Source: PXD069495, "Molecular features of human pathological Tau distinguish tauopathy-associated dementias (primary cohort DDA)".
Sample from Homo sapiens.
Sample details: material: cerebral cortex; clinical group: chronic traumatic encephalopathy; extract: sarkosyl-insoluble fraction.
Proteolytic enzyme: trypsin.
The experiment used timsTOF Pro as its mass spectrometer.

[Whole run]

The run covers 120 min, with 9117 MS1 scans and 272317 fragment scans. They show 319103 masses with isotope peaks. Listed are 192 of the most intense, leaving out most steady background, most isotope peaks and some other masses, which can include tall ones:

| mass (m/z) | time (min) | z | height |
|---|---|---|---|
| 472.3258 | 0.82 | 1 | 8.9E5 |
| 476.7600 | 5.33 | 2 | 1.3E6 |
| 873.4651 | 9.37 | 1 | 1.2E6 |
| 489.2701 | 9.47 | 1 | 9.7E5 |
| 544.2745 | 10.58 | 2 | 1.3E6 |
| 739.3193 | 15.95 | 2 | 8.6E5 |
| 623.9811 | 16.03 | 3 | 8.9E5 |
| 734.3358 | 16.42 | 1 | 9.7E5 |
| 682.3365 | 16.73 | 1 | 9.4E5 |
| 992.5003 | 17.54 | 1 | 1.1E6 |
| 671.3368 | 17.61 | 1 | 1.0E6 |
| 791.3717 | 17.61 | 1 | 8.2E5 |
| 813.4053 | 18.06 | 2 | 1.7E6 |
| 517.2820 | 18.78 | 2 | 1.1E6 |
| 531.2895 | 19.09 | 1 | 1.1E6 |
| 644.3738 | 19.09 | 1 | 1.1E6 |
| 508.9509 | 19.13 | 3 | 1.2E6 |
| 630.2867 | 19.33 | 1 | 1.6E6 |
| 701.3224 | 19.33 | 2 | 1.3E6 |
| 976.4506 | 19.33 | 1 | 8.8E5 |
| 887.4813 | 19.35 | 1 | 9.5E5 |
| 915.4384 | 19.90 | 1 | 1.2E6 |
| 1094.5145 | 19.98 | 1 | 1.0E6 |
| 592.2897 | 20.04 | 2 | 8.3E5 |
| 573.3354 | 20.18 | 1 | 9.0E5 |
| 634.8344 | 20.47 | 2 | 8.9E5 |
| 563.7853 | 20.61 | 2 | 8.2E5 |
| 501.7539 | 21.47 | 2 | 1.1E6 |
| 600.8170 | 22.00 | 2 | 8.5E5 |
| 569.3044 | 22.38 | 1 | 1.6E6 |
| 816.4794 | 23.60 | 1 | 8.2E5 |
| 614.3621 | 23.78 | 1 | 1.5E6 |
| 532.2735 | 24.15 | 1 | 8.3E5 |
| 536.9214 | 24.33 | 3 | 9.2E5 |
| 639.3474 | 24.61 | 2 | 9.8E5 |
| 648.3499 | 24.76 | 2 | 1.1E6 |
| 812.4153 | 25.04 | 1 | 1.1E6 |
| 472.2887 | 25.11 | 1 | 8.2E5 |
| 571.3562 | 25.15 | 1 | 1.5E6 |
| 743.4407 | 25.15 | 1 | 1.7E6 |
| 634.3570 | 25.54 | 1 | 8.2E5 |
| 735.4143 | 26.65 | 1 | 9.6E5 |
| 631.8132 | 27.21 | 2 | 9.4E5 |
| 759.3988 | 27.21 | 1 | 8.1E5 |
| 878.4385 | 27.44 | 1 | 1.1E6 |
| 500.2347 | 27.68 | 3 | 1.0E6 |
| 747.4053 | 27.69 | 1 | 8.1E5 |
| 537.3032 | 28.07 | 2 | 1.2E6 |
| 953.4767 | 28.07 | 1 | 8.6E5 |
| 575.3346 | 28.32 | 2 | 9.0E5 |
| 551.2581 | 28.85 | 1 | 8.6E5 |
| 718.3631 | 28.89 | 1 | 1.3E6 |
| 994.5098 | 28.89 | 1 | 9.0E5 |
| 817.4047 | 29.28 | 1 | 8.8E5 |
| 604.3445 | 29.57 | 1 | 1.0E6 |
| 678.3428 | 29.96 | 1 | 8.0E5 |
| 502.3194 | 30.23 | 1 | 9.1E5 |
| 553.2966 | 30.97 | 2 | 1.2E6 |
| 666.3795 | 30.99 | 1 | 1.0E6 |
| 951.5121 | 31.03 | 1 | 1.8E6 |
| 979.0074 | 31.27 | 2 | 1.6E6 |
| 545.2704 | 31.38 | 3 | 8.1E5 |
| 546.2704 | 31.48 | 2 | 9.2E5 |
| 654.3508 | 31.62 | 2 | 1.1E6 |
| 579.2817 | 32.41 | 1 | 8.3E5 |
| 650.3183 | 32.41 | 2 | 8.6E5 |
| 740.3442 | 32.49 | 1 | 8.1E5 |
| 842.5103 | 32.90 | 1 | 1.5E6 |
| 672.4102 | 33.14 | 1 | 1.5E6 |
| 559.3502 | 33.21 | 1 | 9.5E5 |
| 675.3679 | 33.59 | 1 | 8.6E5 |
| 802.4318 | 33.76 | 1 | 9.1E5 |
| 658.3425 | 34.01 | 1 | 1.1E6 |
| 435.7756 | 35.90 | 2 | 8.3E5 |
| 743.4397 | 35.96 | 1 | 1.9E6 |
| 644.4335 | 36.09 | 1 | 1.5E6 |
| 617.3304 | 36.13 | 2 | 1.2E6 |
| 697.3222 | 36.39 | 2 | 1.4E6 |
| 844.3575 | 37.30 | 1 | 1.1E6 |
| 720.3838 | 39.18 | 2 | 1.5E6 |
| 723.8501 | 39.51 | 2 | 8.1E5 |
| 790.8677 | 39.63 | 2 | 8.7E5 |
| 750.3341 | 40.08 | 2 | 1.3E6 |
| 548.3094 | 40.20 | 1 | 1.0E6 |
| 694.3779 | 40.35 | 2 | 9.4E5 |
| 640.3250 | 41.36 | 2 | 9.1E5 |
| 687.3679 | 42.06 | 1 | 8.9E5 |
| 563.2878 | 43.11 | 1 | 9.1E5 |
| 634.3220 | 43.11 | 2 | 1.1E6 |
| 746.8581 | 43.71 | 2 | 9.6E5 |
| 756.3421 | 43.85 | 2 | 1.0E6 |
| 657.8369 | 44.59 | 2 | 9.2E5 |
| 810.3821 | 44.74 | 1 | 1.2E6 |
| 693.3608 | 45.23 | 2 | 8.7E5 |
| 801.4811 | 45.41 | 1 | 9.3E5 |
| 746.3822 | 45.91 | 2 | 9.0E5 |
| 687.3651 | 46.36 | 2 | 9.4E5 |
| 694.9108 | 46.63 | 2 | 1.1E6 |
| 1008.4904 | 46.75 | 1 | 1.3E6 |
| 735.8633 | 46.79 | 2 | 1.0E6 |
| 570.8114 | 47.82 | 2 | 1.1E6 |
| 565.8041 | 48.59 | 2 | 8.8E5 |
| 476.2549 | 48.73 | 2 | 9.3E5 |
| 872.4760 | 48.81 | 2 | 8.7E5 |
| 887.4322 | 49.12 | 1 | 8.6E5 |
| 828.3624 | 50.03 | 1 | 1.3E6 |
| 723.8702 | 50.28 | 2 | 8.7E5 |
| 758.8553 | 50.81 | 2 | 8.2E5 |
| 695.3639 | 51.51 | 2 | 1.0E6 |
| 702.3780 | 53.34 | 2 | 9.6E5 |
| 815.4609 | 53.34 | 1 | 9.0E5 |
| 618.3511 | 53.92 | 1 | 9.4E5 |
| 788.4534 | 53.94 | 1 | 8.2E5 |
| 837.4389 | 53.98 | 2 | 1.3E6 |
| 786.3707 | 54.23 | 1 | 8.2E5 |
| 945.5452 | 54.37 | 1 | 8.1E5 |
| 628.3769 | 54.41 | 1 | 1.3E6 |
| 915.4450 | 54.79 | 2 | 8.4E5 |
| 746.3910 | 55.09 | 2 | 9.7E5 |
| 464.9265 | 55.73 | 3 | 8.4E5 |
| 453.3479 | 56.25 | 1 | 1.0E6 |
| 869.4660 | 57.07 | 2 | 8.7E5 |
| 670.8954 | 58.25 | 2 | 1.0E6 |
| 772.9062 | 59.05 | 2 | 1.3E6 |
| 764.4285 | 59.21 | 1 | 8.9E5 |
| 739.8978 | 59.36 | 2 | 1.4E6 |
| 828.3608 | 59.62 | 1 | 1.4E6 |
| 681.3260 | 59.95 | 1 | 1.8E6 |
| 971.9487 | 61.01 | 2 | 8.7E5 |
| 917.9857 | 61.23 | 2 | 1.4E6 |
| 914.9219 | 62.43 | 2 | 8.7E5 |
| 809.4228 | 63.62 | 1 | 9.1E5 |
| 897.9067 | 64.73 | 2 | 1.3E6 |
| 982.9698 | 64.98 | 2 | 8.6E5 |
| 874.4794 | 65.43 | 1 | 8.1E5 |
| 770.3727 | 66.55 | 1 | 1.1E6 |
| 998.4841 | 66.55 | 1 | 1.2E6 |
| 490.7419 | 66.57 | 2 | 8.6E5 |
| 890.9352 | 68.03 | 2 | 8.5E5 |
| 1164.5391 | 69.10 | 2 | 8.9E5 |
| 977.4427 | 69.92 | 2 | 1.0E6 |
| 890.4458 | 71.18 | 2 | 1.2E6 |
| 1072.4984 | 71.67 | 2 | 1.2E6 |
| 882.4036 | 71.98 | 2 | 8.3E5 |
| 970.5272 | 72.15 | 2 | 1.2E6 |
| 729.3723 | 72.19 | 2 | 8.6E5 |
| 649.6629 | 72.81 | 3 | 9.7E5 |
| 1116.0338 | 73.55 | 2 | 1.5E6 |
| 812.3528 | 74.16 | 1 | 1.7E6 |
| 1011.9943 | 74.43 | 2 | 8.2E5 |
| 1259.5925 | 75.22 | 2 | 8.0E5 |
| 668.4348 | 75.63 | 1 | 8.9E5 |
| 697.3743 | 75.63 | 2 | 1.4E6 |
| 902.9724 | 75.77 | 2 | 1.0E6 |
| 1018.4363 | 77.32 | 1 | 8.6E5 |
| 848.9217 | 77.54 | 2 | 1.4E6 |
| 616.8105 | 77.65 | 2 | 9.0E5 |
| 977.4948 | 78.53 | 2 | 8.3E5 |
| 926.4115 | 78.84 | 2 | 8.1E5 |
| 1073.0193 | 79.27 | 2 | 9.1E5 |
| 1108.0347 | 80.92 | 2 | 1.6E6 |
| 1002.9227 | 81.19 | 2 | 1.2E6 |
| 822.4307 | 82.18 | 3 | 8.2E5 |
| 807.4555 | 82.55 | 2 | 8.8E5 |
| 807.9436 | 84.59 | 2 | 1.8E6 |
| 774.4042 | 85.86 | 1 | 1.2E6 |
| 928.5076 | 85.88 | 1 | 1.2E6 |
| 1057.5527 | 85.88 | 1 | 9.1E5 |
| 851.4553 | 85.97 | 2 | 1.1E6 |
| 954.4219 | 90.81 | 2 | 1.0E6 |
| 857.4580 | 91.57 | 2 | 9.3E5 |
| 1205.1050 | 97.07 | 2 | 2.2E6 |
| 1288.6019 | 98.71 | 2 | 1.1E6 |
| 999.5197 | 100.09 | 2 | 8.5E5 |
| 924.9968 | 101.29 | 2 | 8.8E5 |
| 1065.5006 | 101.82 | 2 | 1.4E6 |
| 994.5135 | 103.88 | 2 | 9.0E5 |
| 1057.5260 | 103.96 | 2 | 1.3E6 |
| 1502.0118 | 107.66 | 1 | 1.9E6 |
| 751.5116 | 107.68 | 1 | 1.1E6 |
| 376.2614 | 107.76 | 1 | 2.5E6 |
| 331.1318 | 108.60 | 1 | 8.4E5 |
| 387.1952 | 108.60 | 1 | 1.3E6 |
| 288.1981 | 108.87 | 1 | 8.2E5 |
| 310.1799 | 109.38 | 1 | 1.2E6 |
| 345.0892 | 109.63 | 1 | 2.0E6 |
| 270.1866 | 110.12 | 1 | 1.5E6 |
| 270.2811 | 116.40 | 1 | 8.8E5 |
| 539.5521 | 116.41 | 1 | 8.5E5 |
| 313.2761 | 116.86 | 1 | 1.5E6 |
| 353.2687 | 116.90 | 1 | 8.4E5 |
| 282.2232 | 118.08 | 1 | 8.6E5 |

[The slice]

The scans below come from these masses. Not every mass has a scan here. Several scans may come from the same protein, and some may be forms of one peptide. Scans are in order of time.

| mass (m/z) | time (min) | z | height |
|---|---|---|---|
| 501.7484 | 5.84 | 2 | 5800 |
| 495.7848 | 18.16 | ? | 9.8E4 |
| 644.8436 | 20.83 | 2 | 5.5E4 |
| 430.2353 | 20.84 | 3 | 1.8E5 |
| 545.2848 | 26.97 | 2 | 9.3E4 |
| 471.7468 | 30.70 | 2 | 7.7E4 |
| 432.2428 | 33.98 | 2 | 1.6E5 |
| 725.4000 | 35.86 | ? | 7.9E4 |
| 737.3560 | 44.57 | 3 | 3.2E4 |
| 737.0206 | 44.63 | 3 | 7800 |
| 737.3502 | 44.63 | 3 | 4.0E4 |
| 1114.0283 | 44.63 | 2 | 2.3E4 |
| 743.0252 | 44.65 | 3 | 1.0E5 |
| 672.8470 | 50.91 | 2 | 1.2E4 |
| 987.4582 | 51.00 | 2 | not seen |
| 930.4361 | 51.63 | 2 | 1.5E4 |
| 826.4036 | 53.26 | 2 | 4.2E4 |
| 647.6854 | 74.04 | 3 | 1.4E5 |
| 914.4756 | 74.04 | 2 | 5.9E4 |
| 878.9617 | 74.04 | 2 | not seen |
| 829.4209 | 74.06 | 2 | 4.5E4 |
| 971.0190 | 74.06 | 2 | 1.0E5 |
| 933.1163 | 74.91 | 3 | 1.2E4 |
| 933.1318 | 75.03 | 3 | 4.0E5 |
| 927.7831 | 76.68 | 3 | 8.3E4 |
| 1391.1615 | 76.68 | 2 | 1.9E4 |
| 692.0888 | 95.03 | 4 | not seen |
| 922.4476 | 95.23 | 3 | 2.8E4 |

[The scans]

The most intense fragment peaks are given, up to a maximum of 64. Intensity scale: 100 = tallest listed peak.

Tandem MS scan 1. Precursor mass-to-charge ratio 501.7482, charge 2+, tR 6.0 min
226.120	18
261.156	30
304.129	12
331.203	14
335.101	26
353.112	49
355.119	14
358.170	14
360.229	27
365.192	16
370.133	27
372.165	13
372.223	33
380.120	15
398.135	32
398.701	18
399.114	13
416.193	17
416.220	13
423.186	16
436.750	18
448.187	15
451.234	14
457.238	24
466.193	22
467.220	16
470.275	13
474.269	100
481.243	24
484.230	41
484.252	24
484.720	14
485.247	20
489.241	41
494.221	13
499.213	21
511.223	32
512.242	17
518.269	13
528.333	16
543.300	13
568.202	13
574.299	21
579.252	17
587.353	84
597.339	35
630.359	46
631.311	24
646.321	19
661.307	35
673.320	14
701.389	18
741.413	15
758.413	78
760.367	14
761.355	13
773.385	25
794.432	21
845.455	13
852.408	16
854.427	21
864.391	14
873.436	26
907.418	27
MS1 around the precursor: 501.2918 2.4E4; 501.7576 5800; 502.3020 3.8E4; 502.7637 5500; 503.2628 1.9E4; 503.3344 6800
Annotation: {"261.156": "y2", "360.229": "y3", "474.269": "y4", "587.353": "y5", "701.389": "y6", "758.413": "y7", "873.436": "y8", "457.238": "y4-NH3", "398.135": "b4-H2O", "399.114": "b4-NH3", "511.223": "b5-H2O"}
Peptide call: EDGNINVNK [99%]
Protein: Dihydropyrimidinase-related protein 1 (CRMP1, Q14194)

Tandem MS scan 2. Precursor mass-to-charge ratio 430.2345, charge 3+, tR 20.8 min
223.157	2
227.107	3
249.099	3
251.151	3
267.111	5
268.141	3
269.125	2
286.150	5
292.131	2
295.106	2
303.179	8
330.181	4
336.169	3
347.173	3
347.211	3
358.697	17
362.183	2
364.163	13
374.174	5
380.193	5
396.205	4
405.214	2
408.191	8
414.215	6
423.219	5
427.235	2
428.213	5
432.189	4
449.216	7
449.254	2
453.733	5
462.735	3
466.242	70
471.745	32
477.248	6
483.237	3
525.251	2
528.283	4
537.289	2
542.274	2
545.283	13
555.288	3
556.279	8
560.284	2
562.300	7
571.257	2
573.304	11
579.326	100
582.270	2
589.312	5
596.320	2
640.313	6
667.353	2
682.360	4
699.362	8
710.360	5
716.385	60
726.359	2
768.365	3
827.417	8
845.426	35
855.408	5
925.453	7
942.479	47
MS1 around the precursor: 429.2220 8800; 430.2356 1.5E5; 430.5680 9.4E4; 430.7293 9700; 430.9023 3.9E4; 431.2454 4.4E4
Annotation: {"303.179": "y2", "466.242": "y3", "579.326": "y4", "716.385": "y5", "358.697": "y5^2", "845.426": "y6", "423.219": "y6^2", "942.479": "y7", "471.745": "y7^2", "545.283": "y8^2", "347.211": "b3", "573.304": "b5", "710.360": "b6", "286.150": "y2-NH3", "449.216": "y3-NH3", "562.300": "y4-NH3", "699.362": "y5-NH3", "827.417": "y6-H2O", "414.215": "y6-H2O^2", "925.453": "y7-NH3", "462.735": "y7-H2O^2", "330.181": "b3-NH3", "427.235": "b4-NH3", "555.288": "b5-H2O", "556.279": "b5-NH3", "347.173": "b6-NH3^2", "223.157": "internal HL-CO", "249.099": "internal EH-H2O", "251.151": "internal HL", "267.111": "internal EH", "292.131": "internal YQ", "362.183": "internal EHL-H2O", "364.163": "internal PEH", "374.174": "internal FPE", "380.193": "internal EHL", "405.214": "internal LYQ", "477.248": "internal PEHL", "542.274": "internal HLYQ", "640.313": "internal PEHLY", "768.365": "internal PEHLYQ"}
Peptide call: KAFPEHLYQR [99%]
Protein: Dihydropyrimidinase-related protein 1 (CRMP1, Q14194)

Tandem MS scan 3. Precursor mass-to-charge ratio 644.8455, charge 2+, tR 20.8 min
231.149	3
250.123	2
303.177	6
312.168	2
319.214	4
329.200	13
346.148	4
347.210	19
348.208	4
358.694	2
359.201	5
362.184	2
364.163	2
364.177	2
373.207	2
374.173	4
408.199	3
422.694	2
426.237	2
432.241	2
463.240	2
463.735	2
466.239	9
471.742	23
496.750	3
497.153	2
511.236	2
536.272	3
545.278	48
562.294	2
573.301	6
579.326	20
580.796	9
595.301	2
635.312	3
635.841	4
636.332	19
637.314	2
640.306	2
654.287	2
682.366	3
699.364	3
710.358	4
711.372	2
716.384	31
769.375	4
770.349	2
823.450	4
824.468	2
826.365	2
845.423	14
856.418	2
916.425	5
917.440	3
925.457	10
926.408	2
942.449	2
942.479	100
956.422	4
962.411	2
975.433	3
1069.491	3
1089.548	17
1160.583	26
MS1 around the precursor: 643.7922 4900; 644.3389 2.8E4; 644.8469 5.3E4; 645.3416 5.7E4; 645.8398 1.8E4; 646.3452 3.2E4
Same neutral mass as scan 2, at another charge and at about the same time. The peaks in common include scan 2's y3, y4, y5, y5^2, y6, y7, y7^2 and y8^2.
Annotation: {"303.177": "y2", "466.239": "y3", "579.326": "y4", "716.384": "y5", "358.694": "y5^2", "845.423": "y6", "942.479": "y7", "471.742": "y7^2", "1089.548": "y8", "545.278": "y8^2", "1160.583": "y9", "580.796": "y9^2", "347.210": "b3", "573.301": "b5", "710.358": "b6", "823.450": "b7", "562.294": "y4-NH3", "699.364": "y5-NH3", "925.457": "y7-NH3", "536.272": "y8-H2O^2", "329.200": "b3-H2O", "319.214": "a3", "682.366": "a6", "635.841": "precursor-H2O^2", "636.332": "precursor-NH3^2", "346.148": "internal PEH-H2O", "364.163": "internal PEH", "374.173": "internal FPE", "640.306": "internal PEHLY"}
Peptide call: KAFPEHLYQR [99%]
Protein: Dihydropyrimidinase-related protein 1 (CRMP1, Q14194)

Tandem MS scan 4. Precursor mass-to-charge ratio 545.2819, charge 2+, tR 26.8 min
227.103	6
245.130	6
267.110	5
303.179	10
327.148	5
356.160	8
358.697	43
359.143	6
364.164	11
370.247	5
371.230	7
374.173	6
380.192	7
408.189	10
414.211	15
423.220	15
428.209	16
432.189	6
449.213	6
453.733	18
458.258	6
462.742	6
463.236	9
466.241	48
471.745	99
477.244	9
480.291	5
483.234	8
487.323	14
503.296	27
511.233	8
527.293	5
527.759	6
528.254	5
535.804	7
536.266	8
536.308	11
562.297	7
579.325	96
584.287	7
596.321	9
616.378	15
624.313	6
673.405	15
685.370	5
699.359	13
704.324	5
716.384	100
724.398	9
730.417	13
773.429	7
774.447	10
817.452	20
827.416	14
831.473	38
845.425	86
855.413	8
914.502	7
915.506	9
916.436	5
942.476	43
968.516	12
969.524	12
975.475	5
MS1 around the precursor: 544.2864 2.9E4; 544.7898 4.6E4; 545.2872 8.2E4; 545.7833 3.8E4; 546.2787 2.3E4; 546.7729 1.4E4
Compared with scan 3, the neutral mass is about 199.13 Da lighter. Recurring here: that scan's y2, y3, y4, y5, y5^2, y6, y7 and y7^2. Shifted by that mass: scan 3's b5 to 374.173 (b3 here), b6 to 511.233 (b4 here), b7 to 624.313 (b5 here).
Annotation: {"303.179": "y2", "466.241": "y3", "579.325": "y4", "716.384": "y5", "358.697": "y5^2", "845.425": "y6", "423.220": "y6^2", "942.476": "y7", "471.745": "y7^2", "245.130": "b2", "374.173": "b3", "511.233": "b4", "624.313": "b5", "449.213": "y3-NH3", "562.297": "y4-NH3", "699.359": "y5-NH3", "827.416": "y6-H2O", "414.211": "y6-H2O^2", "462.742": "y7-H2O^2", "463.236": "y7-NH3^2", "356.160": "b3-H2O", "483.234": "a4", "596.321": "a5", "536.266": "precursor-H2O^2", "227.103": "internal PE", "267.110": "internal EH", "364.164": "internal PEH", "380.192": "internal EHL", "477.244": "internal PEHL"}
Peptide call: FPEHLYQR [99%]
Protein: Dihydropyrimidinase-related protein 1 (CRMP1, Q14194)

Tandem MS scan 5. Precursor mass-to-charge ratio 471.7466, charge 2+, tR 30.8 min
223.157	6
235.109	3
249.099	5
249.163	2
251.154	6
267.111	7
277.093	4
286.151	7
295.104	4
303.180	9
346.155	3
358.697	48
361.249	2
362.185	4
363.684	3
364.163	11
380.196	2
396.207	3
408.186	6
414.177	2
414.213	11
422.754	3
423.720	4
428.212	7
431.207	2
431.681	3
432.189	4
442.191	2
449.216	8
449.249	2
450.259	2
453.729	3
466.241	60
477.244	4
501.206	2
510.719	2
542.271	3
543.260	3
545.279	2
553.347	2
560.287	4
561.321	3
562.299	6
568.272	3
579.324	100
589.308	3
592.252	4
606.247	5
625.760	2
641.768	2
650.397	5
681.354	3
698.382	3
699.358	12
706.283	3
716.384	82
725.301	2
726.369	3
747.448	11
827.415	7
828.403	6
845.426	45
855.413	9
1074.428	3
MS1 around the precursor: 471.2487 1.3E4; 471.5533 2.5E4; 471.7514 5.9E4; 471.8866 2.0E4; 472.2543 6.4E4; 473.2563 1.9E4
Relative to scan 4, this peptide measures about 147.07 Da lighter. Shared peaks include scan 4's y2, y3, y4, y5, y5^2 and y6. Moved by the same mass: scan 4's b4 to 364.163 (b3 here), b5 to 477.244 (b4 here).
Annotation: {"303.180": "y2", "466.241": "y3", "579.324": "y4", "716.384": "y5", "358.697": "y5^2", "845.426": "y6", "364.163": "b3", "477.244": "b4", "286.151": "y2-NH3", "449.216": "y3-NH3", "562.299": "y4-NH3", "699.358": "y5-NH3", "827.415": "y6-H2O", "828.403": "y6-NH3", "414.213": "y6-H2O^2", "346.155": "b3-H2O", "449.249": "a4", "249.099": "internal EH-H2O", "267.111": "internal EH", "362.185": "internal EHL-H2O", "380.196": "internal EHL", "542.271": "internal HLYQ", "543.260": "internal EHLY"}
Peptide call: PEHLYQR [99%]
Protein: Dihydropyrimidinase-related protein 1 (CRMP1, Q14194)

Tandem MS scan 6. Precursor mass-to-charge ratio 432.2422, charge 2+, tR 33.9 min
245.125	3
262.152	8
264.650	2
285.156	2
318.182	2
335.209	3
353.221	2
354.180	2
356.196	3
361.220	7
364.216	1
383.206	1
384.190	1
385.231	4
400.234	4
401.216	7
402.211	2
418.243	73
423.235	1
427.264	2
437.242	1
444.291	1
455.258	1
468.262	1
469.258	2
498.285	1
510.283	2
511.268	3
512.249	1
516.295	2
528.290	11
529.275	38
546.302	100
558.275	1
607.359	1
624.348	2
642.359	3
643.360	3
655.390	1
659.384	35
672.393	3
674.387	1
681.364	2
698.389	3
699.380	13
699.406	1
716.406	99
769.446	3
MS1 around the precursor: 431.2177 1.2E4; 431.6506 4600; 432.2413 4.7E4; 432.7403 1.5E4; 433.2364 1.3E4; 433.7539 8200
Annotation: {"262.152": "y2", "361.220": "y3", "418.243": "y4", "546.302": "y5", "659.384": "y6", "716.406": "y7", "318.182": "b3", "245.125": "y2-NH3", "400.234": "y4-H2O", "401.216": "y4-NH3", "528.290": "y5-H2O", "529.275": "y5-NH3", "264.650": "y5-H2O^2", "642.359": "y6-NH3", "698.389": "y7-H2O", "699.380": "y7-NH3", "423.235": "precursor-H2O^2", "285.156": "internal QGV", "356.196": "internal GLQG"}
Peptide call: FGLQGVSR [99%]
Protein: Dihydropyrimidinase-related protein 1 (CRMP1, Q14194)

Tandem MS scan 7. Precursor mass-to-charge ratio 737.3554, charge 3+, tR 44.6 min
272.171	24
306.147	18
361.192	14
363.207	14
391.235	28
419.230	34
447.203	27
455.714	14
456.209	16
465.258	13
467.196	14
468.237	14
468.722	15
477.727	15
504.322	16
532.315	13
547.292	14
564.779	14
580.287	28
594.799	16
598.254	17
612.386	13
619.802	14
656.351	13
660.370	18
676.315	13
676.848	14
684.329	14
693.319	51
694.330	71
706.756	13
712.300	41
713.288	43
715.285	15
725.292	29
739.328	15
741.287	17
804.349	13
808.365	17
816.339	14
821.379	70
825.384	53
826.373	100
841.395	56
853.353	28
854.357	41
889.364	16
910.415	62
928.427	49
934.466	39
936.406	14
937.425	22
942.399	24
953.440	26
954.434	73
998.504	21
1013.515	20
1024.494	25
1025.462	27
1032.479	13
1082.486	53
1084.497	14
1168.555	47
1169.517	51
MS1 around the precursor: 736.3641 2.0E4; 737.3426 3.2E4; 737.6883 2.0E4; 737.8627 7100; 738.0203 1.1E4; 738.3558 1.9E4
Annotation: {"272.171": "y2", "598.254": "y5", "713.288": "y6", "826.373": "y7", "954.434": "y8", "477.727": "y8^2", "1025.462": "y9", "1082.486": "y10", "1169.517": "y11", "580.287": "b5", "694.330": "b6", "841.395": "b7", "928.427": "b8", "564.779": "b10^2", "808.365": "y7-H2O", "936.406": "y8-H2O", "676.315": "b6-H2O", "910.415": "b8-H2O", "455.714": "b8-H2O^2", "456.209": "b8-NH3^2", "1024.494": "b9-NH3", "1168.555": "b11-NH3", "619.802": "b12-H2O^2", "684.329": "b13-NH3^2"}
Peptide call: NLHQSNFSLSGAQIDDN[-17.0265]NPR [35%]; alternatively NLHQSNFSLSGAQIDDNN[-17.0265]PR [35%]; alternatively none of these [30%]
The peaks do not settle the modification site.
Protein: Dihydropyrimidinase-related protein 1 (CRMP1, Q14194), if the peptide is right

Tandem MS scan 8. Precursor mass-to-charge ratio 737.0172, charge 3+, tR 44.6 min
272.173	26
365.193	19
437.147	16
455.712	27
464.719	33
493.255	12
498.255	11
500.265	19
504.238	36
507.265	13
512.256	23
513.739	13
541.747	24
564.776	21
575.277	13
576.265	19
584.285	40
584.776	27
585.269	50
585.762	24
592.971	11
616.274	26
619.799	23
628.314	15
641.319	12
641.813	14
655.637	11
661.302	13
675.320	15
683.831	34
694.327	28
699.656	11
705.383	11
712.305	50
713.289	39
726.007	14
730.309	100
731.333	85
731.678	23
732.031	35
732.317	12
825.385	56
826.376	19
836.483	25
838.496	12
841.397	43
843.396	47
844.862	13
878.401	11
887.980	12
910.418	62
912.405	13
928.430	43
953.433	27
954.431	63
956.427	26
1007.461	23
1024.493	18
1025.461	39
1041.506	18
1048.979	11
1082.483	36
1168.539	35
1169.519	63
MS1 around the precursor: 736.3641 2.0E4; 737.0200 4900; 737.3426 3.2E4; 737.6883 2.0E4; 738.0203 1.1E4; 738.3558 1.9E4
Annotation: {"272.173": "y2", "500.265": "y4", "730.309": "y6", "843.396": "y7", "1168.539": "y11", "584.776": "y11^2", "641.319": "y12^2", "365.193": "b3", "493.255": "b4", "694.327": "b6", "841.397": "b7", "928.430": "b8", "464.719": "b8^2", "1041.506": "b9", "584.285": "b11^2", "619.799": "b12^2", "683.831": "b13^2", "912.405": "b17^2", "712.305": "y6-H2O", "713.289": "y6-NH3", "825.385": "y7-H2O", "826.376": "y7-NH3", "953.433": "y8-H2O", "954.431": "y8-NH3", "1025.461": "y9-NH3", "1082.483": "y10-NH3", "541.747": "y10-NH3^2", "576.265": "y11-NH3^2", "910.418": "b8-H2O", "455.712": "b8-H2O^2", "1024.493": "b9-NH3", "512.256": "b9-H2O^2", "575.277": "b11-H2O^2", "675.320": "b13-NH3^2", "731.333": "precursor-NH3^3"}
Peptide call: NLHQSNFSLS[-18.0106]GAQIDDNNPR [80%]; alternatively none of these [20%]
Protein: Dihydropyrimidinase-related protein 1 (CRMP1, Q14194), if the peptide is right

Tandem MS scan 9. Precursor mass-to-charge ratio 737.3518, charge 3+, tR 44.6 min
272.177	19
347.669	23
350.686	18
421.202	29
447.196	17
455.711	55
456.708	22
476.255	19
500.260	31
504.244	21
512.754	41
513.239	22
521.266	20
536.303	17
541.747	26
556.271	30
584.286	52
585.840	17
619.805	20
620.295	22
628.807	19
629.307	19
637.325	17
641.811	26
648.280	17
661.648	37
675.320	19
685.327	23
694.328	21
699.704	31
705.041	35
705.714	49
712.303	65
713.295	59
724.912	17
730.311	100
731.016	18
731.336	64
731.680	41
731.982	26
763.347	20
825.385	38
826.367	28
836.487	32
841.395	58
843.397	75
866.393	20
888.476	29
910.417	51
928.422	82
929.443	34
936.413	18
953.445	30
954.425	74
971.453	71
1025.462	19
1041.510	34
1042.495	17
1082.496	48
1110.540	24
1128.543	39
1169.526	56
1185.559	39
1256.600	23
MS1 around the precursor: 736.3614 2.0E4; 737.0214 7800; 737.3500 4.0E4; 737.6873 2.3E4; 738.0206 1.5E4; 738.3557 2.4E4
Annotation: {"272.177": "y2", "500.260": "y4", "730.311": "y6", "843.397": "y7", "954.425": "y8", "1025.462": "y9", "513.239": "y9^2", "1082.496": "y10", "541.747": "y10^2", "1169.526": "y11", "641.811": "y12^2", "685.327": "y13^2", "694.328": "b6", "347.669": "b6^2", "841.395": "b7", "421.202": "b7^2", "928.422": "b8", "1041.510": "b9", "521.266": "b9^2", "1128.543": "b10", "1185.559": "b11", "1256.600": "b12", "628.807": "b12^2", "712.303": "y6-H2O", "713.295": "y6-NH3", "825.385": "y7-H2O", "826.367": "y7-NH3", "936.413": "y8-H2O", "910.417": "b8-H2O", "455.711": "b8-H2O^2", "512.754": "b9-NH3^2", "1110.540": "b10-H2O", "556.271": "b10-NH3^2", "584.286": "b11-H2O^2", "619.805": "b12-H2O^2", "620.295": "b12-NH3^2", "675.320": "b13-H2O^2", "731.336": "precursor-H2O^3", "731.680": "precursor-NH3^3", "629.307": "b12^2 M+1"}
Peptide call: NLHQSNFSLSGAQ[-17.0265]IDDNNPR [85%]; alternatively none of these [15%]
Protein: Dihydropyrimidinase-related protein 1 (CRMP1, Q14194)

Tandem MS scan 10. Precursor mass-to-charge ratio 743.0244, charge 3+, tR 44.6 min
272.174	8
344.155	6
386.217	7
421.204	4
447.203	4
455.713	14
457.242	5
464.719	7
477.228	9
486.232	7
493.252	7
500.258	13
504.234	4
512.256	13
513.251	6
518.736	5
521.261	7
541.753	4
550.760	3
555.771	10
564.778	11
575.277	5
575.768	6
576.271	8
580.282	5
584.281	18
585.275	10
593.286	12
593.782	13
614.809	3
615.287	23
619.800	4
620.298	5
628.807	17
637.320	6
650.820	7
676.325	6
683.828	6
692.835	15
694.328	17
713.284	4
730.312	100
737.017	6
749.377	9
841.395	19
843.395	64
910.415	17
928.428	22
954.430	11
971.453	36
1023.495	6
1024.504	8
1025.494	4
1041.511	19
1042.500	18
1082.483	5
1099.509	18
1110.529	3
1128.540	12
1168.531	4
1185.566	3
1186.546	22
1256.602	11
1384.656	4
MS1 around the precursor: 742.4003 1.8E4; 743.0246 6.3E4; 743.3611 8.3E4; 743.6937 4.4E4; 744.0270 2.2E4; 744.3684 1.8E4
Compared with scan 9, this peptide measures about 17.02 Da heavier. Shared peaks include scan 9's b10, b11, b12, b12^2, y2, y4, y6 and y7. Moved by the same mass: that scan's y8 to 971.453, y9 to 1042.500, y10 to 1099.509, y11 to 1186.546.
Annotation: {"272.174": "y2", "386.217": "y3", "500.258": "y4", "615.287": "y5", "730.312": "y6", "843.395": "y7", "971.453": "y8", "486.232": "y8^2", "1042.500": "y9", "1099.509": "y10", "1186.546": "y11", "593.782": "y11^2", "493.252": "b4", "580.282": "b5", "694.328": "b6", "841.395": "b7", "421.204": "b7^2", "928.428": "b8", "464.719": "b8^2", "1041.511": "b9", "521.261": "b9^2", "1128.540": "b10", "564.778": "b10^2", "1185.566": "b11", "593.286": "b11^2", "1256.602": "b12", "628.807": "b12^2", "1384.656": "b13", "692.835": "b13^2", "749.377": "b14^2", "713.284": "y6-NH3", "954.430": "y8-NH3", "477.228": "y8-H2O^2", "1082.483": "y10-NH3", "541.753": "y10-NH3^2", "676.325": "b6-H2O", "910.415": "b8-H2O", "455.713": "b8-H2O^2", "1023.495": "b9-H2O", "512.256": "b9-H2O^2", "1110.529": "b10-H2O", "555.771": "b10-H2O^2", "1168.531": "b11-NH3", "584.281": "b11-H2O^2", "619.800": "b12-H2O^2", "620.298": "b12-NH3^2", "683.828": "b13-H2O^2", "737.017": "precursor-H2O^3", "344.155": "internal SGAQ", "1024.504": "b9-H2O M+1"}
Peptide call: NLHQSNFSLSGAQIDDNNPR [99%]
Protein: Dihydropyrimidinase-related protein 1 (CRMP1, Q14194)

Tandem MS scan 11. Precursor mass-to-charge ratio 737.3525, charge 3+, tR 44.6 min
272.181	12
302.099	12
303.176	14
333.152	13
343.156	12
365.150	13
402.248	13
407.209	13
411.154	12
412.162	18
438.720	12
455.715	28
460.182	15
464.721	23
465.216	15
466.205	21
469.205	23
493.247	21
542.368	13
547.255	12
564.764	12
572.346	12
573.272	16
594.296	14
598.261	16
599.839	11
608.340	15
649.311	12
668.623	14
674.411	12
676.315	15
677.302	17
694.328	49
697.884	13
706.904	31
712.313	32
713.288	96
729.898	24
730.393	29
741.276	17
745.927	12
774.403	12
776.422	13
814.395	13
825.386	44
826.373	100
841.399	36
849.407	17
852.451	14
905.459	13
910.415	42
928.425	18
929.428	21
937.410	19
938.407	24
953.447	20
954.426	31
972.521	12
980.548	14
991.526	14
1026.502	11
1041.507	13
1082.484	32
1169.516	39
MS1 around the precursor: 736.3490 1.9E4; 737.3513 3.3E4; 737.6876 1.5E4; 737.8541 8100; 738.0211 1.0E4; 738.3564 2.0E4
Annotation: {"598.261": "y5", "713.288": "y6", "826.373": "y7", "954.426": "y8", "1082.484": "y10", "1169.516": "y11", "493.247": "b4", "694.328": "b6", "841.399": "b7", "928.425": "b8", "464.721": "b8^2", "1041.507": "b9", "564.764": "b10^2", "465.216": "y4-H2O", "466.205": "y4-NH3", "937.410": "y8-NH3", "469.205": "y8-NH3^2", "676.315": "b6-H2O", "677.302": "b6-NH3", "910.415": "b8-H2O", "455.715": "b8-H2O^2", "929.428": "b8 M+1"}
Peptide call: NLHQSNFSLSGAQIDDNN[-17.0265]PR [35%]; alternatively NLHQSNFSLSGAQIDDN[-17.0265]NPR [35%]; alternatively none of these [30%]
The peaks do not settle the modification site.
Protein: Dihydropyrimidinase-related protein 1 (CRMP1, Q14194), if the peptide is right

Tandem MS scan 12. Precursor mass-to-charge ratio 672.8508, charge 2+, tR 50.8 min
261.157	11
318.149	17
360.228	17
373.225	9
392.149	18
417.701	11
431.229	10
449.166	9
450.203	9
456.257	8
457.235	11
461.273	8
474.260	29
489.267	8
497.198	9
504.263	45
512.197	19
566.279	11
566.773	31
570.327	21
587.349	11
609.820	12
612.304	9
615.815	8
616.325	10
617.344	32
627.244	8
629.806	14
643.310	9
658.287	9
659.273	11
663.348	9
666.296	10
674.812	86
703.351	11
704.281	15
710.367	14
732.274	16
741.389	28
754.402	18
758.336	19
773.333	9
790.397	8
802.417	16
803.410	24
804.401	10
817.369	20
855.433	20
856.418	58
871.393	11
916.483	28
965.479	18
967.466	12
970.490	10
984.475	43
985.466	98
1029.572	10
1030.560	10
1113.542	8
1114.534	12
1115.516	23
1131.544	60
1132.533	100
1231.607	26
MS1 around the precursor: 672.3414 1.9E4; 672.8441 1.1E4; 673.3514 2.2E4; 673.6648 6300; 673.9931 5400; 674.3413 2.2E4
Against scan 1, the neutral mass is about 342.21 Da heavier. Shared peaks include that scan's y2, y4 and y5.
Annotation: {"261.157": "y2", "474.260": "y4", "587.349": "y5", "741.389": "y7", "856.418": "y8", "1132.533": "y10", "566.773": "y10^2", "1231.607": "y11", "360.228": "b3", "489.267": "b4", "758.336": "b7", "985.466": "b9", "456.257": "y4-H2O", "457.235": "y4-NH3", "570.327": "y5-NH3", "1114.534": "y10-H2O", "1115.516": "y10-NH3", "643.310": "b6-H2O", "967.466": "b9-H2O", "461.273": "a4", "392.149": "internal FED", "449.166": "internal FEDG"}
Peptide call: IVFEDGN[-17.0265]INVNK [65%]; alternatively IVFEDGNIN[-17.0265]VNK [5%]; alternatively none of these [30%]
The peaks do not settle the modification site.
Protein: Dihydropyrimidinase-related protein 1 (CRMP1, Q14194), if the peptide is right

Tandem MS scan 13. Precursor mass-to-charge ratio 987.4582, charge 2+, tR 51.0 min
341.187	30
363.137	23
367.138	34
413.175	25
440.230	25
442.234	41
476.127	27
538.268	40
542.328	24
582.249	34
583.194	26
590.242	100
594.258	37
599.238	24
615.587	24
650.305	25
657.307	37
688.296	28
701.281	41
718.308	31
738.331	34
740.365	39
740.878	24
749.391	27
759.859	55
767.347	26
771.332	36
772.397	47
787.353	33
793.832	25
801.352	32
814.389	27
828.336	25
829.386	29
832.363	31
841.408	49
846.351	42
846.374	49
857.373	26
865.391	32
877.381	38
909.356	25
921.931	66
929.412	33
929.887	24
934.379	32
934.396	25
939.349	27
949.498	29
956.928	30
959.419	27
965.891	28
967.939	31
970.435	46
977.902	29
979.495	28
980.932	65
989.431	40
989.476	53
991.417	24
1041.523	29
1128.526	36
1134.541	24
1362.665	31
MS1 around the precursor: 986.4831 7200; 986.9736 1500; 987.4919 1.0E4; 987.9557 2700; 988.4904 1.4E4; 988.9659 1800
Relative to scan 10, this peptide measures about 253.15 Da lighter. Shared peaks include that scan's b7, b9, b10 and b14^2. Shifted by that mass: that scan's y7 to 590.242 (y5 here), y8 to 718.308 (y6 here), y10 to 846.351 (y8 here).
Annotation: {"590.242": "y5", "718.308": "y6", "846.351": "y8", "841.408": "b7", "1041.523": "b9", "1128.526": "b10", "749.391": "b14^2", "701.281": "y6-NH3", "771.332": "y7-H2O", "828.336": "y8-H2O", "865.391": "y16-NH3^2", "921.931": "y17-NH3^2", "740.365": "b14-H2O^2", "740.878": "b14-NH3^2"}
Peptide call: NLHQSNFSLSGAQIDDNN [60%]; alternatively none of these [40%]
Protein: Dihydropyrimidinase-related protein 1 (CRMP1, Q14194), if the peptide is right

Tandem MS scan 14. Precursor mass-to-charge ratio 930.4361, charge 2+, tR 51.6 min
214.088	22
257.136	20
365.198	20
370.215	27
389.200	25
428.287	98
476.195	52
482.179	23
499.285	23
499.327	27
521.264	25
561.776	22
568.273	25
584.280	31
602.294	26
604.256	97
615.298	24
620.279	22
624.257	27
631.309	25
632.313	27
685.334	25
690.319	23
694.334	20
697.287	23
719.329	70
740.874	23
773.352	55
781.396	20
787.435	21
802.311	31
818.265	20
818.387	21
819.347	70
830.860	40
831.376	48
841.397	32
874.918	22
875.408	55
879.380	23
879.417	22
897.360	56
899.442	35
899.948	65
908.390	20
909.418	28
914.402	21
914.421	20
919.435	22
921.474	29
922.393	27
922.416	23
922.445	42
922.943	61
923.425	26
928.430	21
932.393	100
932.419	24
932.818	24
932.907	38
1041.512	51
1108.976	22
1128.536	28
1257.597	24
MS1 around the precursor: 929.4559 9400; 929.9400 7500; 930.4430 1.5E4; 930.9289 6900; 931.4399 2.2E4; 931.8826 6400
Compared with scan 10, the neutral mass is about 367.19 Da lighter. The peaks in common include scan 10's b6, b7, b8, b9, b9^2 and b10. Shifted by that mass: scan 10's y7 to 476.195 (y4 here), y8 to 604.256 (y5 here), y11 to 819.347 (y8 here).
Annotation: {"476.195": "y4", "604.256": "y5", "819.347": "y8", "932.419": "y9", "365.198": "b3", "694.334": "b6", "841.397": "b7", "928.430": "b8", "1041.512": "b9", "521.264": "b9^2", "1128.536": "b10", "802.311": "y8-NH3", "914.421": "y9-H2O", "584.280": "b11-H2O^2", "620.279": "b12-NH3^2", "740.874": "b14-NH3^2"}
Peptide call: NLHQSNFSLSGAQIDDN [99%]
Protein: Dihydropyrimidinase-related protein 1 (CRMP1, Q14194)

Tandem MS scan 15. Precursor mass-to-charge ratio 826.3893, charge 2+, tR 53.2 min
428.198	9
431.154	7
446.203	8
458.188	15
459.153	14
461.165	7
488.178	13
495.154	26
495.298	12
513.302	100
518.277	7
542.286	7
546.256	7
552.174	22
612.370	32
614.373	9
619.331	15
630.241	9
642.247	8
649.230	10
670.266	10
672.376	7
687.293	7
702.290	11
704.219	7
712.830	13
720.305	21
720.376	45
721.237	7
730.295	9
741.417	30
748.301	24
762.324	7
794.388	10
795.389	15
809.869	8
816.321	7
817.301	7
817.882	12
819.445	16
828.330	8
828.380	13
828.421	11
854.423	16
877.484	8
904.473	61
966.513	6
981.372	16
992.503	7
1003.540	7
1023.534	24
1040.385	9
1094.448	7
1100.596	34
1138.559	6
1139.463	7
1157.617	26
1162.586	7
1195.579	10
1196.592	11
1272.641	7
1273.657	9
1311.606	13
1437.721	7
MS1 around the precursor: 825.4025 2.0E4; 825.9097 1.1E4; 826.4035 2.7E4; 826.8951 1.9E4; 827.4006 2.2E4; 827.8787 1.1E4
Annotation: {"513.302": "y5", "612.370": "y6", "741.417": "y7", "904.473": "y8", "1003.540": "y9", "1100.596": "y10", "1157.617": "y11", "1272.641": "y12", "495.154": "b4", "552.174": "b5", "649.230": "b6", "748.301": "b7", "1139.463": "b10", "495.298": "y5-H2O", "542.286": "y10-NH3^2", "720.305": "a7", "817.882": "precursor-NH3^2"}
Peptide call: [+27.9949]-GMYDGPVYEVPATPK [85%]; alternatively none of these [15%]
Protein: Dihydropyrimidinase-related protein 1 (CRMP1, Q14194)

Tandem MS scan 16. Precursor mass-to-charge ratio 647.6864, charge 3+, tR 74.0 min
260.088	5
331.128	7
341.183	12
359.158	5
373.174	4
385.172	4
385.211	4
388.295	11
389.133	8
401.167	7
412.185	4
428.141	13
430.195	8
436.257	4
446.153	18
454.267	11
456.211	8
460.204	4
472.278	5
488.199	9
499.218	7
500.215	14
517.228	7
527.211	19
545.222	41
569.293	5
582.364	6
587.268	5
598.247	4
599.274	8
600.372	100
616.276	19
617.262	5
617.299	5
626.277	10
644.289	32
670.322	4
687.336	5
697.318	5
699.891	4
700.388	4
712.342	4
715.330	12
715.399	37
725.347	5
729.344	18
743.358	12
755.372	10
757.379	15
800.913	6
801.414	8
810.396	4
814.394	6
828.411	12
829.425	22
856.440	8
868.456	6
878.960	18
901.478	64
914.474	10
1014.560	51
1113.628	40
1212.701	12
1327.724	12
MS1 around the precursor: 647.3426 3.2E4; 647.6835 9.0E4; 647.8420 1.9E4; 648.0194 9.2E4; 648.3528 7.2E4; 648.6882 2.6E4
Annotation: {"388.295": "y3", "600.372": "y5", "715.399": "y6", "901.478": "y7", "1014.560": "y8", "1113.628": "y9", "1212.701": "y10", "1327.724": "y11", "699.891": "y12^2", "800.913": "y14^2", "829.425": "y15^2", "878.960": "y16^2", "914.474": "y17^2", "729.344": "b8", "828.411": "b9", "582.364": "y5-H2O", "810.396": "b9-H2O", "260.088": "internal GSD", "331.128": "internal GSDA", "341.183": "internal PDK", "359.158": "internal VGSD", "385.211": "internal ADVV", "389.133": "internal SDAD", "401.167": "internal DADV", "454.267": "internal PDKL", "456.211": "internal DPDK", "700.388": "y12^2 M+1", "801.414": "y14^2 M+1"}
Peptide call: IAVGSDADVVIWDPDKLK [99%]
Protein: Dihydropyrimidinase-related protein 1 (CRMP1, Q14194)

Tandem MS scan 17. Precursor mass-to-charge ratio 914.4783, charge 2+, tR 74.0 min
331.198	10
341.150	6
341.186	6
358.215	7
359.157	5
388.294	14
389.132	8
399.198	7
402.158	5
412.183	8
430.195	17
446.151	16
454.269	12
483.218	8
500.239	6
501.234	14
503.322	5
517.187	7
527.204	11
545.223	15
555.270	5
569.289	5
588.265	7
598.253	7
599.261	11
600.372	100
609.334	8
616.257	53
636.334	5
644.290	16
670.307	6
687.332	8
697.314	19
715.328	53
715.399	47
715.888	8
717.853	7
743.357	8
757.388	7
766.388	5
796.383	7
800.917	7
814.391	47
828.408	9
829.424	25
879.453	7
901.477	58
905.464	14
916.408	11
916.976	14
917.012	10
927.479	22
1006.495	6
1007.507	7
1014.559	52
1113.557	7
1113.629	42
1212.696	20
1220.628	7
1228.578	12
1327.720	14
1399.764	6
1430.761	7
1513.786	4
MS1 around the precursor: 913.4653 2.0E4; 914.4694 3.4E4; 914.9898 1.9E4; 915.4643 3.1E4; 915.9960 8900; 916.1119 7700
Relative to scan 16, the neutral mass is about 113.10 Da lighter. The two peak together, so the shorter may have broken off the longer in the ion source. Recurring here: that scan's y6, y7, y8, y9, y10, y11, y14^2 and y15^2. Moved by the same mass: scan 16's b8 to 616.257 (b7 here), b9 to 715.328 (b8 here).
Annotation: {"388.294": "y3", "503.322": "y4", "600.372": "y5", "715.399": "y6", "901.477": "y7", "1014.559": "y8", "1113.629": "y9", "1212.696": "y10", "1327.720": "y11", "1513.786": "y13", "757.388": "y13^2", "800.917": "y14^2", "829.424": "y15^2", "430.195": "b5", "501.234": "b6", "616.257": "b7", "715.328": "b8", "814.391": "b9", "927.479": "b10", "1113.557": "b11", "1228.578": "b12", "412.183": "b5-H2O", "483.218": "b6-H2O", "598.253": "b7-H2O", "697.314": "b8-H2O", "796.383": "b9-H2O", "588.265": "a7", "687.332": "a8", "905.464": "precursor-H2O^2", "359.157": "internal VGSD", "389.132": "internal SDAD", "454.269": "internal PDKL"}
Peptide call: AVGSDADVVIWDPDKLK [99%]
Protein: Dihydropyrimidinase-related protein 1 (CRMP1, Q14194)

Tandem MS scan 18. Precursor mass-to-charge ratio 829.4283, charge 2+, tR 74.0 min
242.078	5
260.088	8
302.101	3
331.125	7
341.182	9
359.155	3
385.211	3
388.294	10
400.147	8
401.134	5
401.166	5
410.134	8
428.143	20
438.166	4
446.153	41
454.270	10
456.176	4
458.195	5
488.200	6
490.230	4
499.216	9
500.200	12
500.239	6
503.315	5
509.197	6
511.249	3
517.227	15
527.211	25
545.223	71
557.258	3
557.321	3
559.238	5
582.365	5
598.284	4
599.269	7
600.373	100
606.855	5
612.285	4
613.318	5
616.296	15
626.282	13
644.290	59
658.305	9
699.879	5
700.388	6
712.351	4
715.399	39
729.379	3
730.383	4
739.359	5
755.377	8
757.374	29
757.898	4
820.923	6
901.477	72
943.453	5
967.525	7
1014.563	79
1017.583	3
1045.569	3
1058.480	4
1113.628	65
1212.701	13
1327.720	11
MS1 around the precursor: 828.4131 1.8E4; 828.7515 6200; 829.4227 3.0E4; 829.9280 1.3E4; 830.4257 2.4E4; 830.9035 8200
Against scan 17, this peptide measures about 170.10 Da lighter. The two peak together, so the shorter may have broken off the longer in the ion source. Shared peaks include that scan's y4, y5, y6, y7, y8, y9, y10 and y11. Shifted by that mass: scan 17's b5 to 260.088 (b3 here), b6 to 331.125 (b4 here), b7 to 446.153 (b5 here), b8 to 545.223 (b6 here), b9 to 644.290 (b7 here).
Annotation: {"388.294": "y3", "503.315": "y4", "600.373": "y5", "715.399": "y6", "901.477": "y7", "1014.563": "y8", "1113.628": "y9", "557.321": "y9^2", "1212.701": "y10", "606.855": "y10^2", "1327.720": "y11", "699.879": "y12^2", "260.088": "b3", "331.125": "b4", "446.153": "b5", "545.223": "b6", "644.290": "b7", "757.374": "b8", "943.453": "b9", "1058.480": "b10", "582.365": "y5-H2O", "242.078": "b3-H2O", "428.143": "b5-H2O", "527.211": "b6-H2O", "626.282": "b7-H2O", "739.359": "b8-H2O", "517.227": "a6", "616.296": "a7", "729.379": "a8", "820.923": "precursor-NH3^2", "302.101": "internal DAD", "341.182": "internal PDK", "385.211": "internal ADVV", "401.166": "internal DADV", "454.270": "internal PDKL"}
Peptide call: GSDADVVIWDPDKLK [99%]
Protein: Dihydropyrimidinase-related protein 1 (CRMP1, Q14194)

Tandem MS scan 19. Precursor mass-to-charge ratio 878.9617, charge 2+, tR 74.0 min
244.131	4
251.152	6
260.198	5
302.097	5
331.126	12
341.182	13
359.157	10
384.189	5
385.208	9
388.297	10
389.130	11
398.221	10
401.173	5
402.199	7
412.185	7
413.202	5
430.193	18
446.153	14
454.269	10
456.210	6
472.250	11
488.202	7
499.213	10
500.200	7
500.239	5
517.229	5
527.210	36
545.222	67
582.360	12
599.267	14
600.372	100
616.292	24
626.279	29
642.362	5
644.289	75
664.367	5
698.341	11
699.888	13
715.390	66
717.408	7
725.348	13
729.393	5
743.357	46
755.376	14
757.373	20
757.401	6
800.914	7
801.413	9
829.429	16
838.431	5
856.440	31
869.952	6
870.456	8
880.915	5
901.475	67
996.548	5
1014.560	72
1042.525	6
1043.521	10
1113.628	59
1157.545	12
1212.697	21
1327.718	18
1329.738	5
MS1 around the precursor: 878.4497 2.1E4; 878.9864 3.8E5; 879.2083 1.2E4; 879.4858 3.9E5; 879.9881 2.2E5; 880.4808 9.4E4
Compared with scan 17, the neutral mass is about 71.03 Da lighter. The peaks in common include that scan's y7, y8, y9, y10, y11, y13^2, y14^2 and y15^2. Shifted by that mass: that scan's b5 to 359.157 (b4 here), b6 to 430.193 (b5 here), b7 to 545.222 (b6 here), b8 to 644.289 (b7 here), b9 to 743.357 (b8 here).
Annotation: {"260.198": "y2", "388.297": "y3", "600.372": "y5", "715.390": "y6", "901.475": "y7", "1014.560": "y8", "1113.628": "y9", "1212.697": "y10", "1327.718": "y11", "664.367": "y11^2", "699.888": "y12^2", "757.401": "y13^2", "800.914": "y14^2", "829.429": "y15^2", "244.131": "b3", "359.157": "b4", "430.193": "b5", "545.222": "b6", "644.289": "b7", "743.357": "b8", "856.440": "b9", "1042.525": "b10", "1157.545": "b11", "582.360": "y5-H2O", "996.548": "y8-H2O", "412.185": "b5-H2O", "527.210": "b6-H2O", "626.279": "b7-H2O", "725.348": "b8-H2O", "838.431": "b9-H2O", "402.199": "a5", "517.229": "a6", "616.292": "a7", "869.952": "precursor-H2O^2", "870.456": "precursor-NH3^2", "302.097": "internal DAD", "331.126": "internal GSDA", "341.182": "internal PDK", "385.208": "internal ADVV", "389.130": "internal SDAD", "454.269": "internal PDKL", "456.210": "internal DPDK", "801.413": "y14^2 M+1"}
Peptide call: VGSDADVVIWDPDKLK [99%]
Protein: Dihydropyrimidinase-related protein 1 (CRMP1, Q14194)

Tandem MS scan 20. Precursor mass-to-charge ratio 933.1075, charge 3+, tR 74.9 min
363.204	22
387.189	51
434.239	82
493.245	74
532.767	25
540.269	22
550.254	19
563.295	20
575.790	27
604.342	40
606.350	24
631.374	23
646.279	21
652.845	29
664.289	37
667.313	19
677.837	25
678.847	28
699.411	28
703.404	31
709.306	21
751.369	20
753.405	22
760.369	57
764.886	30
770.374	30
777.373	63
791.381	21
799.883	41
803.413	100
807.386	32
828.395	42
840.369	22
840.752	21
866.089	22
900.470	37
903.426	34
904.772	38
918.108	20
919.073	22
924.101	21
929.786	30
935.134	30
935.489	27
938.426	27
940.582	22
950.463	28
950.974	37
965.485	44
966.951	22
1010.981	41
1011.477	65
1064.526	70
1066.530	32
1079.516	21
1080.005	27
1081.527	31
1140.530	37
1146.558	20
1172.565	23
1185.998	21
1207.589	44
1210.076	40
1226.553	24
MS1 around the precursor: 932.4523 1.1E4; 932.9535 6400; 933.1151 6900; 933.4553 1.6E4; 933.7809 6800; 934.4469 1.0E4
Annotation: {"631.374": "y6", "940.582": "y9", "1010.981": "y18^2", "387.189": "b4", "550.254": "b5", "664.289": "b6", "777.373": "b7", "646.279": "b6-H2O", "1011.477": "y18^2 M+1"}
Peptide call: SAVEYNIFEGM[+15.9949]EC[+71.0371]H[+15.9949]GSPLVVISQGK [30%]; alternatively SAVEYNIFEGM[+15.9949]EC[+71.0371]HGSP[+15.9949]LVVISQGK [5%]; alternatively none of these [65%]
The peaks do not settle the modification site.
Protein: Dihydropyrimidinase-related protein 1 (CRMP1, Q14194), if the peptide is right

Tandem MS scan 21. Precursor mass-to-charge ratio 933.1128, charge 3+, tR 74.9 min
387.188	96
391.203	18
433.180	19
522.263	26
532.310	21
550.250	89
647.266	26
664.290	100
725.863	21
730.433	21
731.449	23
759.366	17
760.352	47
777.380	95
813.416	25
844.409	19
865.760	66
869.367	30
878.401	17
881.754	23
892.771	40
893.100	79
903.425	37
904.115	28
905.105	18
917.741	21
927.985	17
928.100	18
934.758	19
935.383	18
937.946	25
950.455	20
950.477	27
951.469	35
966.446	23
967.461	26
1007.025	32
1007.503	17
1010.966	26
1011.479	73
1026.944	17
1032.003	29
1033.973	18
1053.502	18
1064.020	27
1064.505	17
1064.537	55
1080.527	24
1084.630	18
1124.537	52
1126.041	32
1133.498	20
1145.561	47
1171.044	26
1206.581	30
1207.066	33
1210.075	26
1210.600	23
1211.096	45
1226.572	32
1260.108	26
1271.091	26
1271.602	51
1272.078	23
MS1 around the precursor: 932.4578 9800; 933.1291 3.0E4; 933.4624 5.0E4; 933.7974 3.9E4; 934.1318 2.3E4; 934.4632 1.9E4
Annotation: {"532.310": "y5", "730.433": "y7", "1084.630": "y11", "844.409": "y15^2", "1010.966": "y18^2", "1124.537": "y20^2", "387.188": "b4", "550.250": "b5", "664.290": "b6", "777.380": "b7", "1053.502": "b9", "1133.498": "b20^2", "647.266": "b6-NH3", "759.366": "b7-H2O", "760.352": "b7-NH3"}
Peptide call: SAVEYNIFEGM[+31.9898]EC[+71.0371]HGSPLVVISQGK [40%]; alternatively none of these [60%]
Protein: Dihydropyrimidinase-related protein 1 (CRMP1, Q14194), if the peptide is right

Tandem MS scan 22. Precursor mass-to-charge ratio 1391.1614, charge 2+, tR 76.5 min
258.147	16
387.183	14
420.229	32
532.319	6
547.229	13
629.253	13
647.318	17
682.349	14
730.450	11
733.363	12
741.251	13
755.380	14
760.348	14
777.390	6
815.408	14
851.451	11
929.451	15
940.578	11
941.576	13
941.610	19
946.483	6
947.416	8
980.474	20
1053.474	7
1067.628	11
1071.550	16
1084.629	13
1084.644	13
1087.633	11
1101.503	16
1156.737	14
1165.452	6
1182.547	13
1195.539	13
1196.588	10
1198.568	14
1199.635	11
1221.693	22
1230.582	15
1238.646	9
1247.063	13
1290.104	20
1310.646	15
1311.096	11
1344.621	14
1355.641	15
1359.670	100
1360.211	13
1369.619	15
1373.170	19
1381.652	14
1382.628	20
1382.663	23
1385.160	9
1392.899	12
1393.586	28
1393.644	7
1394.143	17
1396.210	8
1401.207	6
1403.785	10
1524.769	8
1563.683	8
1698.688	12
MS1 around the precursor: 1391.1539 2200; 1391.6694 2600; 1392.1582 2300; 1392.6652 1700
Annotation: {"532.319": "y5", "730.450": "y7", "940.578": "y9", "1084.629": "y11", "1221.693": "y12", "1524.769": "y14", "929.451": "y17^2", "258.147": "b3", "387.183": "b4", "777.390": "b7", "1053.474": "b9", "1067.628": "y11-NH3", "760.348": "b7-NH3", "1382.663": "precursor-NH3^2"}
Peptide call: SAVEYNIFEGM[+15.9949]EC[+71.0371]HGSPLVVISQGK [90%]
Protein: Dihydropyrimidinase-related protein 1 (CRMP1, Q14194)

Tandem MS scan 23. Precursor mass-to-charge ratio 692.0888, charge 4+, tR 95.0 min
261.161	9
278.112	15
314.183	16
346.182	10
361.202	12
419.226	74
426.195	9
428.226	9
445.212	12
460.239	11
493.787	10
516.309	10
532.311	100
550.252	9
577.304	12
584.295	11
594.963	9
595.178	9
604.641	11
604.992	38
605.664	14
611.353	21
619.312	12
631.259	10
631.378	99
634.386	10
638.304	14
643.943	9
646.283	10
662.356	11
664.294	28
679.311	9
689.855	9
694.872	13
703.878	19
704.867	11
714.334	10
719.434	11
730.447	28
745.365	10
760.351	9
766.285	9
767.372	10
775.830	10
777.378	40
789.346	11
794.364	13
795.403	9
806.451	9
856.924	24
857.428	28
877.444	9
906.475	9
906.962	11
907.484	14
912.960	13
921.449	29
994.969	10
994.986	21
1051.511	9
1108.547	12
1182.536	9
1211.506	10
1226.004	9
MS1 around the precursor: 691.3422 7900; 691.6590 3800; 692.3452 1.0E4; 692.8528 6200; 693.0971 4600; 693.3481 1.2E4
Compared with scan 22, the neutral mass is about 15.98 Da lighter. The peaks in common include that scan's b7, y5 and y7. Shifted by that mass, divided by the ion's charge: scan 22's y17^2 to 921.449.
Annotation: {"419.226": "y4", "532.311": "y5", "631.378": "y6", "730.447": "y7", "611.353": "y12^2", "856.924": "y16^2", "921.449": "y17^2", "994.986": "y18^2", "1108.547": "y20^2", "550.252": "b5", "664.294": "b6", "777.378": "b7", "314.183": "y3-H2O", "689.855": "y13-NH3^2", "646.283": "b6-H2O", "760.351": "b7-NH3", "261.161": "internal IF", "278.112": "internal YN", "857.428": "y16^2 M+1"}
Peptide call: SAVEYNIFEGMEC[+71.0371]HGSPLVVISQGK [90%]
Protein: Dihydropyrimidinase-related protein 1 (CRMP1, Q14194)

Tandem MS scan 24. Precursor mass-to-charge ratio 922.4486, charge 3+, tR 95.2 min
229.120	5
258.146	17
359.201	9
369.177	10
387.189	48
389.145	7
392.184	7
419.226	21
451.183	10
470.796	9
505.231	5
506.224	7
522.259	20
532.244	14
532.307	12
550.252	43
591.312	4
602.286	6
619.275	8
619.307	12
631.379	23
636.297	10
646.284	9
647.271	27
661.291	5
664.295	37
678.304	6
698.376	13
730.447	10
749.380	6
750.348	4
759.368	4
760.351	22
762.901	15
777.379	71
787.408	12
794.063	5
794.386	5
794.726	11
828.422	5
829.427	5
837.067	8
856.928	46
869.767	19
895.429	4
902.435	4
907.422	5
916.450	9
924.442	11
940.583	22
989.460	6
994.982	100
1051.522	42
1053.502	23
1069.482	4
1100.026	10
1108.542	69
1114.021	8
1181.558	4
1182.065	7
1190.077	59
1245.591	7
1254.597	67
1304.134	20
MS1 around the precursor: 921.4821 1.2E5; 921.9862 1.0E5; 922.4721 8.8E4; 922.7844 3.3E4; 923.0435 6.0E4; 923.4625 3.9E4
The same neutral mass as scan 23, at another charge and at about the same time. Recurring here: that scan's b7, y4, y5, y6, y7, y16^2, y18^2 and y20^2.
Annotation: {"419.226": "y4", "532.307": "y5", "631.379": "y6", "730.447": "y7", "940.583": "y9", "470.796": "y9^2", "698.376": "y13^2", "762.901": "y14^2", "828.422": "y15^2", "856.928": "y16^2", "994.982": "y18^2", "1051.522": "y19^2", "1108.542": "y20^2", "1190.077": "y21^2", "1254.597": "y22^2", "1304.134": "y23^2", "258.146": "b3", "387.189": "b4", "550.252": "b5", "664.295": "b6", "777.379": "b7", "924.442": "b8", "1053.502": "b9", "1100.026": "y20-NH3^2", "1181.558": "y21-NH3^2", "1245.591": "y22-H2O^2", "369.177": "b4-H2O", "532.244": "b5-H2O", "646.284": "b6-H2O", "647.271": "b6-NH3", "759.368": "b7-H2O", "760.351": "b7-NH3", "907.422": "b8-NH3", "522.259": "a5", "636.297": "a6", "749.380": "a7", "916.450": "precursor-H2O^3", "229.120": "internal VE", "392.184": "internal VEY", "506.224": "internal VEYN", "1182.065": "y21-NH3^2 M+1"}
Peptide call: SAVEYNIFEGMEC[+71.0371]HGSPLVVISQGK [99%]
Protein: Dihydropyrimidinase-related protein 1 (CRMP1, Q14194)

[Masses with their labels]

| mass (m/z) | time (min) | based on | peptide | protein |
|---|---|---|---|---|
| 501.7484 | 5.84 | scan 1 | EDGNINVNK | CRMP1 |
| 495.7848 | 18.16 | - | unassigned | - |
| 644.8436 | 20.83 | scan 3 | KAFPEHLYQR | CRMP1 |
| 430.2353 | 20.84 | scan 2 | KAFPEHLYQR | CRMP1 |
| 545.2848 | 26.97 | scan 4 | FPEHLYQR | CRMP1 |
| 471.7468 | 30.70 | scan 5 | PEHLYQR | CRMP1 |
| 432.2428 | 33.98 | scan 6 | FGLQGVSR | CRMP1 |
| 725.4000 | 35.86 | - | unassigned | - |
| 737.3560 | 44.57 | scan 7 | NLHQSNFSLSGAQIDDN[-17.0265]NPR (only a guess) | CRMP1, if the peptide is right |
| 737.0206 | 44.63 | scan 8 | NLHQSNFSLS[-18.0106]GAQIDDNNPR (uncertain) | CRMP1, if the peptide is right |
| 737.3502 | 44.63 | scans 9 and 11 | NLHQSNFSLSGAQ[-17.0265]IDDNNPR | CRMP1 |
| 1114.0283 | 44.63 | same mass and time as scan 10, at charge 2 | NLHQSNFSLSGAQIDDNNPR | CRMP1 |
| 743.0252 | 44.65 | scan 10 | NLHQSNFSLSGAQIDDNNPR | CRMP1 |
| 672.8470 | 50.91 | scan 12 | IVFEDGN[-17.0265]INVNK (uncertain) | CRMP1, if the peptide is right |
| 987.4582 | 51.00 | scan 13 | NLHQSNFSLSGAQIDDNN (uncertain) | CRMP1, if the peptide is right |
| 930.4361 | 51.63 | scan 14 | NLHQSNFSLSGAQIDDN | CRMP1 |
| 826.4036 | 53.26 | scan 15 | [+27.9949]-GMYDGPVYEVPATPK | CRMP1 |
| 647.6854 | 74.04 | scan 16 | IAVGSDADVVIWDPDKLK | CRMP1 |
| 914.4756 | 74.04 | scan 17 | AVGSDADVVIWDPDKLK | CRMP1 |
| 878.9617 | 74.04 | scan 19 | VGSDADVVIWDPDKLK | CRMP1 |
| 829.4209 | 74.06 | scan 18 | GSDADVVIWDPDKLK | CRMP1 |
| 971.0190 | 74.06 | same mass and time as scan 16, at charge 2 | IAVGSDADVVIWDPDKLK | CRMP1 |
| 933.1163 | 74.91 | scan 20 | SAVEYNIFEGM[+15.9949]EC[+71.0371]H[+15.9949]GSPLVVISQGK (only a guess) | CRMP1, if the peptide is right |
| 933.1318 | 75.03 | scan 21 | SAVEYNIFEGM[+31.9898]EC[+71.0371]HGSPLVVISQGK (only a guess) | CRMP1, if the peptide is right |
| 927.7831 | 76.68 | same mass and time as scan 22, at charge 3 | SAVEYNIFEGM[+15.9949]EC[+71.0371]HGSPLVVISQGK | CRMP1 |
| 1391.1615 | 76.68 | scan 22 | SAVEYNIFEGM[+15.9949]EC[+71.0371]HGSPLVVISQGK | CRMP1 |
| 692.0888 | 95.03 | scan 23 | SAVEYNIFEGMEC[+71.0371]HGSPLVVISQGK | CRMP1 |
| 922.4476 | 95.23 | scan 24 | SAVEYNIFEGMEC[+71.0371]HGSPLVVISQGK | CRMP1 |

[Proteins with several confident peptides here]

- Scans 1, 2, 3, 4, 5, 6, 9, 10, 14, 15, 16, 17, 18, 19, 22, 23 and 24: 13 peptides of Dihydropyrimidinase-related protein 1 (CRMP1, Q14194). These scans cover residues 401-418, 427-451, 455-463, 472-481, 489-511 and 533-552 of its 572 residues. Scans 7, 8, 11, 12, 13, 20 and 21 may belong here too.